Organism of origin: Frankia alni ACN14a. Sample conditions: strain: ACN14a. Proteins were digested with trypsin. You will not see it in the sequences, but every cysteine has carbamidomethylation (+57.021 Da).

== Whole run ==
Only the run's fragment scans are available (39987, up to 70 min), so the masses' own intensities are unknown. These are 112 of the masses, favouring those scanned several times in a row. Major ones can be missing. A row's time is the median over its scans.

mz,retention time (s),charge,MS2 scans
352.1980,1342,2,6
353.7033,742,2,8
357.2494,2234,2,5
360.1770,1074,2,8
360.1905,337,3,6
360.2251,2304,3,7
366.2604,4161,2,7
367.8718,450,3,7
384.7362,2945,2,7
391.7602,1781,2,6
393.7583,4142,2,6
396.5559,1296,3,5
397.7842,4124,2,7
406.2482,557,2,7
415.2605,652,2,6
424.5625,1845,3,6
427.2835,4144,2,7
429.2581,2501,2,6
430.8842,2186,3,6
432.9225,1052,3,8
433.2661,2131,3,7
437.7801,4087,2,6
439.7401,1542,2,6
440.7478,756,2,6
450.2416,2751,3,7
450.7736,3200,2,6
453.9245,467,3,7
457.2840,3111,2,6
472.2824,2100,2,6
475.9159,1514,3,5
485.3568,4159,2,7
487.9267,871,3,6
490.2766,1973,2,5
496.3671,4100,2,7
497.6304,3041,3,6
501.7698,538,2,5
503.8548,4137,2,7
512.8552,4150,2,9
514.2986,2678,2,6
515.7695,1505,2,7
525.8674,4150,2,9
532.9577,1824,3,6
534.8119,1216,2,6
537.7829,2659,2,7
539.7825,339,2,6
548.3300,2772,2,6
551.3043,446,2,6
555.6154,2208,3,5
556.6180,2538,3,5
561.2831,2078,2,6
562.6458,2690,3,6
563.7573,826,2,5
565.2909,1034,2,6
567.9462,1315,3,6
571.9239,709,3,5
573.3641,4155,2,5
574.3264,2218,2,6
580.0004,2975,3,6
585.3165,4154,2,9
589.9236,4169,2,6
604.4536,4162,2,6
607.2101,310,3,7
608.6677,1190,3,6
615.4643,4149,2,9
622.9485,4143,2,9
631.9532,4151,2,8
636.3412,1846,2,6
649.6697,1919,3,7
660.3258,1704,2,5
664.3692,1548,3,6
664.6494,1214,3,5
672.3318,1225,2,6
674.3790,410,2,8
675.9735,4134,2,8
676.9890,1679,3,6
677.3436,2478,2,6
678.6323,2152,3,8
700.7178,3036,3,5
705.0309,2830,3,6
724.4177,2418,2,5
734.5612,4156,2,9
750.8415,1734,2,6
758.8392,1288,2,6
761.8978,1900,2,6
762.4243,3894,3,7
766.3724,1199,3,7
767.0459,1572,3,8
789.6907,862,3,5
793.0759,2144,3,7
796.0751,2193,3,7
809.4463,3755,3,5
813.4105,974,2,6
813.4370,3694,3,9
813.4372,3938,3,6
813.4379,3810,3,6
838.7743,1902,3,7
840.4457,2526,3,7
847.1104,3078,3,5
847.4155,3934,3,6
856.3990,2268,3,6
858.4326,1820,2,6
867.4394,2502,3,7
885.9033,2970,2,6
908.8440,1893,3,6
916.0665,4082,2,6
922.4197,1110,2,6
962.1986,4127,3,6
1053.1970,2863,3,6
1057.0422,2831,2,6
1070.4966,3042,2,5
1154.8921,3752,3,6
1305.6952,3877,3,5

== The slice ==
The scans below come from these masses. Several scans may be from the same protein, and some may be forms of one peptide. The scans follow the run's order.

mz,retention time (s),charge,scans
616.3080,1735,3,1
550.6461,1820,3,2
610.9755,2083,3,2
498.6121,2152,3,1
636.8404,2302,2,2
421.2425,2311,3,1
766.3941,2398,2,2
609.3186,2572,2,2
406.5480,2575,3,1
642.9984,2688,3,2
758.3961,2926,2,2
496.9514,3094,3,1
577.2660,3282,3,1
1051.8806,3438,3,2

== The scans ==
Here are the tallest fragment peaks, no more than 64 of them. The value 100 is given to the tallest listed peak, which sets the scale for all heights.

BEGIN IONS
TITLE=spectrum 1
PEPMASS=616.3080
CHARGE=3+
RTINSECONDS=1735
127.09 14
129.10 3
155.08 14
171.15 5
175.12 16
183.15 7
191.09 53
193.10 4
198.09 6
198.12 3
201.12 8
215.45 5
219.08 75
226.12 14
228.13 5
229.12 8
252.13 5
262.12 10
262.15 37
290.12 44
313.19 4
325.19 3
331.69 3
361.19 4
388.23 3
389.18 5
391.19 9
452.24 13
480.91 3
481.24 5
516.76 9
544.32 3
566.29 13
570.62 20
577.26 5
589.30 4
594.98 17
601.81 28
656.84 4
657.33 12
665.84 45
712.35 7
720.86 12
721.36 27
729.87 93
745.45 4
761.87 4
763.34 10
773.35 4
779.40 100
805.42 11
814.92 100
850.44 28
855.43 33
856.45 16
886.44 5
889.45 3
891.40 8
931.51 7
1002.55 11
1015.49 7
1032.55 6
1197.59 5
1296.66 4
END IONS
Best candidate: M[Oxidation]AAVQQAVELGRGEESR
ID confidence: secure
Fragment matches:
mz,ion
175.12,y(1)
262.15,y(2)
391.19,y(3)
577.26,y(5)
452.24,y(8)++
516.76,y(9)++
566.29,y(10)++
601.81,y(11)++
665.84,y(12)++
729.87,y(13)++
779.40,y(14)++
814.92,y(15)++
850.44,y(16)++
219.08,b(2)
290.12,b(3)
389.18,b(4)
773.35,y(7)-NH3
886.44,y(8)-NH3
656.84,y(12)-H2O++
657.33,y(12)-NH3++
720.86,y(13)-H2O++
721.36,y(13)-NH3++
155.08,b(2)-CH4SO
226.12,b(3)-CH4SO
325.19,b(4)-CH4SO
191.09,a(2)
262.12,a(3)
361.19,a(4)
594.98,precursor-CH4SO+++
201.12,internal-VE-CO
228.13,internal-VQ
229.12,internal-VE

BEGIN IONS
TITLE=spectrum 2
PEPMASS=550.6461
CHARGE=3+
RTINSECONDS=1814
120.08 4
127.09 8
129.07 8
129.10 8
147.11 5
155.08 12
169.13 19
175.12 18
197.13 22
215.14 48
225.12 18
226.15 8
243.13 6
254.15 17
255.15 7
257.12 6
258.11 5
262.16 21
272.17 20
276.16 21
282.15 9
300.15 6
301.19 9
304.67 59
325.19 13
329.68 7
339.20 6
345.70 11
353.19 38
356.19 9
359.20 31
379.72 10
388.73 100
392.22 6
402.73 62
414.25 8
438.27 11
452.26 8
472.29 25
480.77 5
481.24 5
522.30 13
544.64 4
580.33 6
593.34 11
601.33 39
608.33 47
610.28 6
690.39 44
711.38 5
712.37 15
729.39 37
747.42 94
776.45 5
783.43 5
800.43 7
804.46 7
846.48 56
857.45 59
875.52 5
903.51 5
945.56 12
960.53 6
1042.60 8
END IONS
Best candidate: RLSGHGPVVGPAFTVR
ID confidence: secure
Fragment matches:
mz,ion
175.12,y(1)
522.30,y(4)
593.34,y(5)
690.39,y(6)
345.70,y(6)++
747.42,y(7)
846.48,y(8)
945.56,y(9)
1042.60,y(10)
414.25,b(4)
276.16,b(5)++
608.33,b(6)
304.67,b(6)++
353.19,b(7)++
402.73,b(8)++
903.51,b(9)
452.26,b(9)++
960.53,b(10)
480.77,b(10)++
127.09,b(2)-NH3++
580.33,a(6)
875.52,a(9)
544.64,precursor-H2O+++
155.08,internal-GP
169.13,internal-PV-CO
197.13,internal-PV
254.15,internal-GPV
325.19,internal-VGPA
120.08,imm F
Likely also present: ELGAQELSPR (2+), giving b(2) 243.13, y(2) 272.17, b(3) 300.15, y(3) 359.20, y(4) 472.29, y(5) 601.33, y(6) 729.39, y(7) 800.43, y(8) 857.45

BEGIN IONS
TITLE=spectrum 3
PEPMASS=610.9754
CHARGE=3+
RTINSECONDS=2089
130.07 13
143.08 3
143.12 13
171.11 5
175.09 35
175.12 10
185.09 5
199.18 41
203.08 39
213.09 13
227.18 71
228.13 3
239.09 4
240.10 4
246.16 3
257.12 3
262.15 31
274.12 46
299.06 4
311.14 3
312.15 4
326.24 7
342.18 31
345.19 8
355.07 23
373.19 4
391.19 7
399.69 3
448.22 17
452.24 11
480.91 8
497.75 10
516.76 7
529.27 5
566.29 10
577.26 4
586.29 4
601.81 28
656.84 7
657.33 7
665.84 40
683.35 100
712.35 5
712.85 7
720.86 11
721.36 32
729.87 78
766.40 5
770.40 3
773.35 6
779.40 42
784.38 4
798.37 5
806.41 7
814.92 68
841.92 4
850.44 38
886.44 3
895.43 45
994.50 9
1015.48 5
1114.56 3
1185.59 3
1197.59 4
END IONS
Compared with scan 1, this peptide measures about 16.00 Da lighter. The peaks in common include that scan's y(9)++, y(10)++, y(11)++, y(12)++, y(13)++, y(14)++, y(15)++ and y(16)++. Shifted by that mass: that scan's b(2) to 203.08, b(3) to 274.12, b(4) to 373.19.
Best candidate: MAAVQQAVELGRGEESR
ID confidence: secure
Fragment matches:
mz,ion
175.12,y(1)
262.15,y(2)
391.19,y(3)
577.26,y(5)
452.24,y(8)++
516.76,y(9)++
566.29,y(10)++
601.81,y(11)++
665.84,y(12)++
729.87,y(13)++
779.40,y(14)++
814.92,y(15)++
850.44,y(16)++
203.08,b(2)
274.12,b(3)
373.19,b(4)
720.86,b(14)++
773.35,y(7)-NH3
886.44,y(8)-NH3
1015.48,y(9)-NH3
1185.59,y(11)-NH3
656.84,y(12)-H2O++
657.33,y(12)-NH3++
721.36,y(13)-NH3++
770.40,y(14)-H2O++
806.41,y(15)-NH3++
841.92,y(16)-NH3++
712.35,b(14)-NH3++
175.09,a(2)
345.19,a(4)
143.08,internal-AA
143.12,internal-AV-CO
171.11,internal-AV
228.13,internal-VQ
257.12,internal-QQ
712.85,b(14)-NH3++ M+1
Likely also present: IIVPDPGPGEAR (2+), giving b(2) 227.18, y(2) 246.16, b(3) 326.24, y(5) 529.27, y(6) 586.29, y(7) 683.35, y(8) 798.37, y(9) 895.43, y(10) 994.50

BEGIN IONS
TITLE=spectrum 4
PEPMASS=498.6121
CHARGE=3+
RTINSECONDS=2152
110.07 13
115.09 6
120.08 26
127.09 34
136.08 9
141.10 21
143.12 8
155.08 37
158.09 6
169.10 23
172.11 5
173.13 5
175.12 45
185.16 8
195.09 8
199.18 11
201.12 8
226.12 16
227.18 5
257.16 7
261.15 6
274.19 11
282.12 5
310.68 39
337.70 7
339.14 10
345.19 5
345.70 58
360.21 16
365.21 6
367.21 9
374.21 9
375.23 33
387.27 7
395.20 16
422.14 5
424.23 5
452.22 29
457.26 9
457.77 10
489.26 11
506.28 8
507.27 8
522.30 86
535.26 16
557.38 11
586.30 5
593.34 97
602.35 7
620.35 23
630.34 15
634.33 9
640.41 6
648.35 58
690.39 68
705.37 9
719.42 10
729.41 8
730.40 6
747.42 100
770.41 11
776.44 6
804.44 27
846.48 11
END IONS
Compared with scan 2, the neutral mass is about 156.10 Da lighter. Shared peaks include that scan's y(1), y(4), y(5), y(6), y(6)++ and y(8). Moved by the same mass, divided by the ion's charge: that scan's b(6) to 452.22 (b(5) here), b(9) to 747.42 (b(8) here), b(9)++ to 374.21 (b(8)++ here), b(10) to 804.44 (b(9) here).
Best candidate: LSGHGPVVGPAFTVR
ID confidence: secure
Fragment matches:
mz,ion
175.12,y(1)
274.19,y(2)
375.23,y(3)
522.30,y(4)
593.34,y(5)
690.39,y(6)
345.70,y(6)++
846.48,y(8)
201.12,b(2)
395.20,b(4)
452.22,b(5)
648.35,b(7)
747.42,b(8)
374.21,b(8)++
804.44,b(9)
158.09,y(1)-NH3
257.16,y(2)-NH3
630.34,b(7)-H2O
729.41,b(8)-H2O
365.21,b(8)-H2O++
173.13,a(2)
367.21,a(4)
424.23,a(5)
620.35,a(7)
719.42,a(8)
776.44,a(9)
127.09,internal-GP-CO
141.10,internal-PA-CO
155.08,internal-GP
169.10,internal-PA
195.09,internal-GH
226.12,internal-GPA
282.12,internal-SGH
339.14,internal-SGHG
110.07,imm H
120.08,imm F

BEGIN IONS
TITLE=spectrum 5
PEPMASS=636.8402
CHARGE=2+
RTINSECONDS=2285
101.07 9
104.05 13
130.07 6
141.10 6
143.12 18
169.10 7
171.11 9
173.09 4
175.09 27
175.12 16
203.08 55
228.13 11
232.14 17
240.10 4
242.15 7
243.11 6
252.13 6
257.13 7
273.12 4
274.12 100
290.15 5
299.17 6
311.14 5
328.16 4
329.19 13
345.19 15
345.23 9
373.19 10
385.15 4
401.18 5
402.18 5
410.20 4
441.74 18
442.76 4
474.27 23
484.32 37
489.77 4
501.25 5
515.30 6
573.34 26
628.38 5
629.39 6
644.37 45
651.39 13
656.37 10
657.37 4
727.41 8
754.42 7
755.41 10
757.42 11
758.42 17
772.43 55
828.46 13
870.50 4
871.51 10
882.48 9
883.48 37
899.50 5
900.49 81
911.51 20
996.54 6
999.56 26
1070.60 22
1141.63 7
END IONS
Relative to scan 3, this peptide measures about 558.24 Da lighter. Shared peaks include scan 3's b(2), b(3), b(4) and y(1).
Best candidate: MAAVQQAVELGR
ID confidence: secure
Fragment matches:
mz,ion
175.12,y(1)
232.14,y(2)
345.23,y(3)
474.27,y(4)
573.34,y(5)
644.37,y(6)
772.43,y(7)
900.49,y(8)
999.56,y(9)
1070.60,y(10)
1141.63,y(11)
203.08,b(2)
274.12,b(3)
373.19,b(4)
501.25,b(5)
754.42,y(7)-H2O
755.41,y(7)-NH3
882.48,y(8)-H2O
441.74,y(8)-H2O++
175.09,a(2)
345.19,a(4)
143.12,internal-AV-CO
171.11,internal-AV
228.13,internal-VQ
242.15,internal-AAV
257.13,internal-QQ
299.17,internal-AVQ
328.16,internal-QQA
101.07,imm Q
104.05,imm M
Likely also present: LIRPGGGPYPATAGDPVLR (3+), giving y(4) 484.32, b(7) 651.39, y(6) 656.37, y(7) 727.41, y(8) 828.46, y(9) 899.50, b(9) 911.51

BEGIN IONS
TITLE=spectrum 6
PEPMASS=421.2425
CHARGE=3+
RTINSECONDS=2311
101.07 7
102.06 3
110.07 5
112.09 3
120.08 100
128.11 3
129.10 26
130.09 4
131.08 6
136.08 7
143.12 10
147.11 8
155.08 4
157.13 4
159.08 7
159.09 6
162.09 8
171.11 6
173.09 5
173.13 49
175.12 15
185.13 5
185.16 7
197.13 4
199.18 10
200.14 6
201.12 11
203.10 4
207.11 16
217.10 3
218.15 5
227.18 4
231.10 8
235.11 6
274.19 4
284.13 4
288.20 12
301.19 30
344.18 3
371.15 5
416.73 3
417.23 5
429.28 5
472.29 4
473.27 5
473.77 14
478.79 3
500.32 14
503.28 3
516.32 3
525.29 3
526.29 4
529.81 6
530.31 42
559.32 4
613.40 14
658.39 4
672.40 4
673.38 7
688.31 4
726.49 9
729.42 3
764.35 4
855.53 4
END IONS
Best candidate: FSATELLAKPGK
ID confidence: secure
Fragment matches:
mz,ion
147.11,y(1)
301.19,y(3)
429.28,y(4)
500.32,y(5)
613.40,y(6)
726.49,y(7)
855.53,y(8)
478.79,y(9)++
235.11,b(2)
129.10,y(1)-H2O
130.09,y(1)-NH3
217.10,b(2)-H2O
207.11,a(2)
344.18,internal-TEL
102.06,imm E
120.08,imm F

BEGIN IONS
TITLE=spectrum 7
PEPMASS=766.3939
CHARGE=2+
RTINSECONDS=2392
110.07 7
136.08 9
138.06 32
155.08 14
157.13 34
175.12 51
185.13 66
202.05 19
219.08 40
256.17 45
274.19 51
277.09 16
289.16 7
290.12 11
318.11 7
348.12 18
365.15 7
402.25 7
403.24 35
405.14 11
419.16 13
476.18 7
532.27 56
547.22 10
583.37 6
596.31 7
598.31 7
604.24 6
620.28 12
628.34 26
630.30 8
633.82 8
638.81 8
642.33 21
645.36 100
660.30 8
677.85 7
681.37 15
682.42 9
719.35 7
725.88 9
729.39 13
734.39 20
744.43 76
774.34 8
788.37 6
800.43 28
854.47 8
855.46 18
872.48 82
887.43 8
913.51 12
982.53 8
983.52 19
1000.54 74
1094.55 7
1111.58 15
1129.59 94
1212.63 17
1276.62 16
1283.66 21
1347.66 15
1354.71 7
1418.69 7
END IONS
Best candidate: IAAM[Oxidation]EQQVLEEVR
ID confidence: secure
Fragment matches:
mz,ion
175.12,y(1)
274.19,y(2)
532.27,y(4)
645.36,y(5)
744.43,y(6)
872.48,y(7)
1000.54,y(8)
1129.59,y(9)
1276.62,y(10)
638.81,y(10)++
1347.66,y(11)
1418.69,y(12)
185.13,b(2)
256.17,b(3)
660.30,b(6)
788.37,b(7)
887.43,b(8)
854.47,y(7)-H2O
855.46,y(7)-NH3
982.53,y(8)-H2O
983.52,y(8)-NH3
1111.58,y(9)-H2O
1212.63,y(10)-CH4SO
630.30,y(10)-NH3++
1283.66,y(11)-CH4SO
596.31,b(6)-CH4SO
157.13,a(2)
734.39,precursor-CH4SO++
219.08,internal-AM[Oxidation]
277.09,internal-M[Oxidation]E
290.12,internal-AAM[Oxidation]
348.12,internal-AM[Oxidation]E
405.14,internal-M[Oxidation]EQ
419.16,internal-AAM[Oxidation]E
476.18,internal-AM[Oxidation]EQ
Likely also present: LRAEIVCGGANNQLATPEIGGR (3+), giving y(3) 289.16, y(4) 402.25, y(6) 628.34, y(7) 729.39, y(8) 800.43, y(9) 913.51

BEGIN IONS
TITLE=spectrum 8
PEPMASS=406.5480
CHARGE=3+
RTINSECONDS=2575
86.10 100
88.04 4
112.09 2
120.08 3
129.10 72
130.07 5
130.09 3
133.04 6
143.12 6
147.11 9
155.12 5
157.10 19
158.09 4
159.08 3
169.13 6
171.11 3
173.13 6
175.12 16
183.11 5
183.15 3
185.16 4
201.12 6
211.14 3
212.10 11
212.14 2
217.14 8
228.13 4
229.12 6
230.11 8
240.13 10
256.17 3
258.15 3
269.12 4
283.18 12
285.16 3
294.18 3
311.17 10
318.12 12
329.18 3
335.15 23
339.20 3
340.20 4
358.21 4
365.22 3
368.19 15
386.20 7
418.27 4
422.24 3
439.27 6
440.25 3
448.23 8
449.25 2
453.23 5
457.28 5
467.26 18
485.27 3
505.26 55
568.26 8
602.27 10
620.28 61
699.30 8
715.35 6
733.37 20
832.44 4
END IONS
Best candidate: GVAGTVIDGLCR
ID confidence: secure
Fragment matches:
mz,ion
175.12,y(1)
335.15,y(2)
448.23,y(3)
505.26,y(4)
620.28,y(5)
733.37,y(6)
832.44,y(7)
157.10,b(2)
228.13,b(3)
285.16,b(4)
386.20,b(5)
485.27,b(6)
158.09,y(1)-NH3
318.12,y(2)-NH3
602.27,y(5)-H2O
715.35,y(6)-H2O
368.19,b(5)-H2O
467.26,b(6)-H2O
129.10,a(2)
358.21,a(5)
457.28,a(6)
143.12,internal-VA-CO
159.08,internal-GT
171.11,internal-VA
173.13,internal-TV-CO
183.11,internal-TV-H2O
201.12,internal-TV
212.10,internal-AGT-H2O
230.11,internal-AGT
240.13,internal-GTV-H2O
258.15,internal-GTV
329.18,internal-VAGT
86.10,imm L/I
88.04,imm D
112.09,imm R-NH3
133.04,imm C(cam)

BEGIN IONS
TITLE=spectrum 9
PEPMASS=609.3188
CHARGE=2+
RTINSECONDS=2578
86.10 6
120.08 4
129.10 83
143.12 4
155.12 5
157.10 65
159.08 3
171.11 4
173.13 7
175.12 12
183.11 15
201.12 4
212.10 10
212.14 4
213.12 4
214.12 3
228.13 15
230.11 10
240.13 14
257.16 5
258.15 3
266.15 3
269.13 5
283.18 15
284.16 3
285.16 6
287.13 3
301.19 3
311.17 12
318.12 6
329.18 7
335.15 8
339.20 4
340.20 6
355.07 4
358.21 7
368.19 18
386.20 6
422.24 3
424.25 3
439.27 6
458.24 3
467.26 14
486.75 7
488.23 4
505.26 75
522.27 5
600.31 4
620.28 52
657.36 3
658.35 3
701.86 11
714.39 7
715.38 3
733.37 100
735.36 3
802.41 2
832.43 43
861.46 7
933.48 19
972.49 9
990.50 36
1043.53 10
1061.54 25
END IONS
Same neutral mass as scan 8, in a different charge state and at about the same time. The peaks in common include scan 8's b(4), b(5), y(1), y(2), y(4), y(5), y(6) and y(7).
Best candidate: GVAGTVIDGLCR
ID confidence: secure
Fragment matches:
mz,ion
175.12,y(1)
335.15,y(2)
505.26,y(4)
620.28,y(5)
733.37,y(6)
832.43,y(7)
933.48,y(8)
990.50,y(9)
1061.54,y(10)
157.10,b(2)
228.13,b(3)
285.16,b(4)
386.20,b(5)
318.12,y(2)-NH3
488.23,y(4)-NH3
458.24,y(8)-H2O++
972.49,y(9)-H2O
486.75,y(9)-H2O++
522.27,y(10)-H2O++
368.19,b(5)-H2O
467.26,b(6)-H2O
129.10,a(2)
257.16,a(4)
358.21,a(5)
600.31,precursor-H2O++
143.12,internal-VA-CO
159.08,internal-GT
171.11,internal-VA
173.13,internal-TV-CO
183.11,internal-TV-H2O
201.12,internal-TV
212.10,internal-AGT-H2O
230.11,internal-AGT
240.13,internal-GTV-H2O
258.15,internal-GTV
329.18,internal-VAGT
86.10,imm L/I

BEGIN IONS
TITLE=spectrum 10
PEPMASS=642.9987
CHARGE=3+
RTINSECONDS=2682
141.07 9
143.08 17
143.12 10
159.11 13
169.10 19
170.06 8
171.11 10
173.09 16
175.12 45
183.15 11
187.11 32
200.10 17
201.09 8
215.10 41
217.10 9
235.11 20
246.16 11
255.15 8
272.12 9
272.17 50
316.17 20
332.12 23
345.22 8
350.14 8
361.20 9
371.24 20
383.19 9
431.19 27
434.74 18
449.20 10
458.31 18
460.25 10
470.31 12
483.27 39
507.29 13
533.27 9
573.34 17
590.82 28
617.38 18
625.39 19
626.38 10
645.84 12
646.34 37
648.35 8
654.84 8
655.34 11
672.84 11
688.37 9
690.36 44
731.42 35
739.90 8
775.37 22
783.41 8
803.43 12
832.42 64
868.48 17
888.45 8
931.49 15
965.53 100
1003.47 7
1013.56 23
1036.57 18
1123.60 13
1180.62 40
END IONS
Best candidate: VDFSVAQGSAPHNFVVPR
ID confidence: secure
Fragment matches:
mz,ion
175.12,y(1)
272.17,y(2)
371.24,y(3)
470.31,y(4)
617.38,y(5)
731.42,y(6)
868.48,y(7)
434.74,y(7)++
965.53,y(8)
483.27,y(8)++
1036.57,y(9)
1123.60,y(10)
1180.62,y(11)
590.82,y(11)++
654.84,y(12)++
690.36,y(13)++
739.90,y(14)++
783.41,y(15)++
215.10,b(2)
449.20,b(4)
255.15,y(2)-NH3
645.84,y(12)-H2O++
646.34,y(12)-NH3++
431.19,b(4)-H2O
187.11,a(2)
143.12,internal-VA-CO
169.10,internal-AP
171.11,internal-VA
200.10,internal-AQ
332.12,internal-DFS-H2O
350.14,internal-DFS
460.25,internal-NFVV
655.34,y(12)++ M+1

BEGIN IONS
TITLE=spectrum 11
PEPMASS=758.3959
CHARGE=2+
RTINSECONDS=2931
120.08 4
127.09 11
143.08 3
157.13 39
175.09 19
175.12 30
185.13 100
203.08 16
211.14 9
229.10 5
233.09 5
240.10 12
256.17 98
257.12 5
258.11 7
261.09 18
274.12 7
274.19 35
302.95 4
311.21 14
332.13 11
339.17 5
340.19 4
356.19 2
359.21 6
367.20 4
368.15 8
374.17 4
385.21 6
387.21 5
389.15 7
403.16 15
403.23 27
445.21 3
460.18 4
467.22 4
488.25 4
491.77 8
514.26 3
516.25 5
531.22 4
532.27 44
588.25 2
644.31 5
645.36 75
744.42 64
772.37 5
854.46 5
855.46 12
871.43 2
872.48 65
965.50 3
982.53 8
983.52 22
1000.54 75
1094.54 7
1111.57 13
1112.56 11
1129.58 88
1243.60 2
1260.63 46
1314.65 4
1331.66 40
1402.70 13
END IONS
Compared with scan 7, the neutral mass is about 16.00 Da lighter. Recurring here: scan 7's y(1), y(2), y(4), y(5), y(6), y(7), y(8) and y(9). Shifted by that mass: scan 7's b(6) to 644.31, b(7) to 772.37, b(8) to 871.43, y(10) to 1260.63, y(11) to 1331.66.
Best candidate: IAAMEQQVLEEVR
ID confidence: secure
Fragment matches:
mz,ion
175.12,y(1)
274.19,y(2)
403.23,y(3)
532.27,y(4)
645.36,y(5)
744.42,y(6)
872.48,y(7)
1000.54,y(8)
1129.58,y(9)
1260.63,y(10)
1331.66,y(11)
1402.70,y(12)
185.13,b(2)
256.17,b(3)
387.21,b(4)
516.25,b(5)
644.31,b(6)
772.37,b(7)
871.43,b(8)
514.26,y(4)-H2O
855.46,y(7)-NH3
982.53,y(8)-H2O
983.52,y(8)-NH3
491.77,y(8)-H2O++
1111.57,y(9)-H2O
1112.56,y(9)-NH3
1243.60,y(10)-NH3
1314.65,y(11)-NH3
157.13,a(2)
359.21,a(4)
488.25,a(5)
143.08,internal-AA
175.09,internal-AM-CO
203.08,internal-AM
233.09,internal-ME-CO
240.10,internal-EQ-H2O
257.12,internal-QQ
258.11,internal-EQ
261.09,internal-ME
274.12,internal-AAM
332.13,internal-AME
356.19,internal-QQV
389.15,internal-MEQ
403.16,internal-AAME
460.18,internal-AMEQ

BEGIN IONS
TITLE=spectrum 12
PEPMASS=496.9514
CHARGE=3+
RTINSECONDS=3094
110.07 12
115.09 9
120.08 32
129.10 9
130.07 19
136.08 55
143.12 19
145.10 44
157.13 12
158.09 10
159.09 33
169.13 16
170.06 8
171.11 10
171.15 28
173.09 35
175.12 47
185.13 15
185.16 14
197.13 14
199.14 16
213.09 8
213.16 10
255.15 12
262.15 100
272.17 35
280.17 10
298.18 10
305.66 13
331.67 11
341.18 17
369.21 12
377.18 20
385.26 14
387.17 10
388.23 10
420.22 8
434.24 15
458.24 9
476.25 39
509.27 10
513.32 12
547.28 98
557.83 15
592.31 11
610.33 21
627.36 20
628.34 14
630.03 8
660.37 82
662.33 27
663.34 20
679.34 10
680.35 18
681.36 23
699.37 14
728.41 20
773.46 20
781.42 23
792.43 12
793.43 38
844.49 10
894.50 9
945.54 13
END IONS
Best candidate: unidentified

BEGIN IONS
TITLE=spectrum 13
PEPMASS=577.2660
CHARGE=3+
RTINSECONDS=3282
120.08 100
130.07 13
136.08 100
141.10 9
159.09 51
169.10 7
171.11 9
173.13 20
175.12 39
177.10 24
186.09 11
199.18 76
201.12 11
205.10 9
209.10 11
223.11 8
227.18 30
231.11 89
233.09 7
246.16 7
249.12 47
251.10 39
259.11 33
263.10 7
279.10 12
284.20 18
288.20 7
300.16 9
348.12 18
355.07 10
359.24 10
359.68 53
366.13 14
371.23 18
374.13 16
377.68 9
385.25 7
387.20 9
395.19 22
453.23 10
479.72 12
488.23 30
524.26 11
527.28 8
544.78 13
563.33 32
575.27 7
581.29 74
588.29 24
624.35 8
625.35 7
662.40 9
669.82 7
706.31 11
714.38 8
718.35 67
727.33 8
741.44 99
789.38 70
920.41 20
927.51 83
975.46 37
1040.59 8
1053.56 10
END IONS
Best candidate: EFDYSLWAHGAFMR
ID confidence: secure
Fragment matches:
mz,ion
175.12,y(1)
453.23,y(3)
524.26,y(4)
581.29,y(5)
718.35,y(6)
359.68,y(6)++
789.38,y(7)
395.19,y(7)++
975.46,y(8)
488.23,y(8)++
544.78,y(9)++
588.29,y(10)++
669.82,y(11)++
727.33,y(12)++
479.72,y(8)-NH3++
259.11,b(2)-H2O
374.13,b(3)-H2O
249.12,a(2)
173.13,internal-SL-CO
201.12,internal-SL
209.10,internal-AH
223.11,internal-YS-CO
233.09,internal-YS-H2O
251.10,internal-YS
263.10,internal-FD
279.10,internal-DY
348.12,internal-DYS-H2O
366.13,internal-DYS
387.20,internal-SLW
120.08,imm F
136.08,imm Y
159.09,imm W

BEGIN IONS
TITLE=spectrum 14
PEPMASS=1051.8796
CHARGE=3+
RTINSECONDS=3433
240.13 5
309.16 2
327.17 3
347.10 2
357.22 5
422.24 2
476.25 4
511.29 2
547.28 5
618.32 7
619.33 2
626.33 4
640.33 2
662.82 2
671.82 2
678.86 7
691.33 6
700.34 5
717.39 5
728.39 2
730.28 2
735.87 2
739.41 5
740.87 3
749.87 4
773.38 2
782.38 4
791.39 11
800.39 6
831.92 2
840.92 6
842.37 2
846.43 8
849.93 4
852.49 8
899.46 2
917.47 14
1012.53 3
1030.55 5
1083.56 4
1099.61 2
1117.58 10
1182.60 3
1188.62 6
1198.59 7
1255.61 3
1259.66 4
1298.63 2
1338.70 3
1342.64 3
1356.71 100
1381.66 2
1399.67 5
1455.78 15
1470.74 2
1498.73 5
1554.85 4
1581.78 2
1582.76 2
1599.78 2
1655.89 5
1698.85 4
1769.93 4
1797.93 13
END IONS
Best candidate: TVRPGDIICADGSGVTVVPAASLAEVAASVDR
ID confidence: secure
Fragment matches:
mz,ion
476.25,y(4)
547.28,y(5)
618.32,y(6)
717.39,y(7)
846.43,y(8)
917.47,y(9)
1030.55,y(10)
1117.58,y(11)
1188.62,y(12)
1259.66,y(13)
1356.71,y(14)
678.86,y(14)++
1455.78,y(15)
728.39,y(15)++
1554.85,y(16)
1655.89,y(17)
357.22,b(3)
626.33,b(6)
739.41,b(7)
852.49,b(8)
1012.53,b(9)
1083.56,b(10)
1198.59,b(11)
1255.61,b(12)
1342.64,b(13)
671.82,b(13)++
1399.67,b(14)
700.34,b(14)++
1498.73,b(15)
749.87,b(15)++
1599.78,b(16)
800.39,b(16)++
1698.85,b(17)
849.93,b(17)++
1797.93,b(18)
899.46,b(18)++
1338.70,y(14)-H2O
662.82,b(13)-H2O++
1381.66,b(14)-H2O
691.33,b(14)-H2O++
740.87,b(15)-H2O++
1581.78,b(16)-H2O
1582.76,b(16)-NH3
791.39,b(16)-H2O++
840.92,b(17)-H2O++
1470.74,a(15)
1769.93,a(18)
240.13,internal-PAA
327.17,internal-PAAS
347.10,internal-CAD
511.29,internal-PAASLA

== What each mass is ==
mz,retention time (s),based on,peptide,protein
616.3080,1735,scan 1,M[Oxidation]AAVQQAVELGRGEESR,Putative 4-hydroxy-4-methyl-2-oxoglutarate aldolase (Q0RGT5)
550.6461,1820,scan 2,RLSGHGPVVGPAFTVR,Putative 4-hydroxy-4-methyl-2-oxoglutarate aldolase (Q0RGT5)
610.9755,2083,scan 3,MAAVQQAVELGRGEESR,Putative 4-hydroxy-4-methyl-2-oxoglutarate aldolase (Q0RGT5)
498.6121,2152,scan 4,LSGHGPVVGPAFTVR,Putative 4-hydroxy-4-methyl-2-oxoglutarate aldolase (Q0RGT5)
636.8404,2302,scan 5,MAAVQQAVELGR,Putative 4-hydroxy-4-methyl-2-oxoglutarate aldolase (Q0RGT5)
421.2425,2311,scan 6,FSATELLAKPGK,Blue (type 1) copper domain-containing protein (Q0RBK1)
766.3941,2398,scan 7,IAAM[Oxidation]EQQVLEEVR,Putative 4-hydroxy-4-methyl-2-oxoglutarate aldolase (Q0RGT5)
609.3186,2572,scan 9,GVAGTVIDGLCR,Putative 4-hydroxy-4-methyl-2-oxoglutarate aldolase (Q0RGT5)
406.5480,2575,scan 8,GVAGTVIDGLCR,Putative 4-hydroxy-4-methyl-2-oxoglutarate aldolase (Q0RGT5)
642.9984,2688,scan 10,VDFSVAQGSAPHNFVVPR,Blue (type 1) copper domain-containing protein (Q0RBK1)
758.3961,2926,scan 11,IAAMEQQVLEEVR,Putative 4-hydroxy-4-methyl-2-oxoglutarate aldolase (Q0RGT5)
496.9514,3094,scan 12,unknown,-
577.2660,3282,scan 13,EFDYSLWAHGAFMR,Putative 4-hydroxy-4-methyl-2-oxoglutarate aldolase (Q0RGT5)
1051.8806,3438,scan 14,TVRPGDIICADGSGVTVVPAASLAEVAASVDR,Putative 4-hydroxy-4-methyl-2-oxoglutarate aldolase (Q0RGT5)

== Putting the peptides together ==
- Scans 1, 2, 3, 4, 5, 7, 8, 9, 11, 13 and 14: 8 peptides of Putative 4-hydroxy-4-methyl-2-oxoglutarate aldolase (FRAAL4659, Q0RGT5). These scans cover residues 28-43, 92-103, 110-123 and 131-192 of its 218 residues.
- Scans 6 and 10: 2 peptides of Blue (type 1) copper domain-containing protein (FRAAL6560, Q0RBK1). These scans cover residues 3-14 and 17-34 of its 78 residues.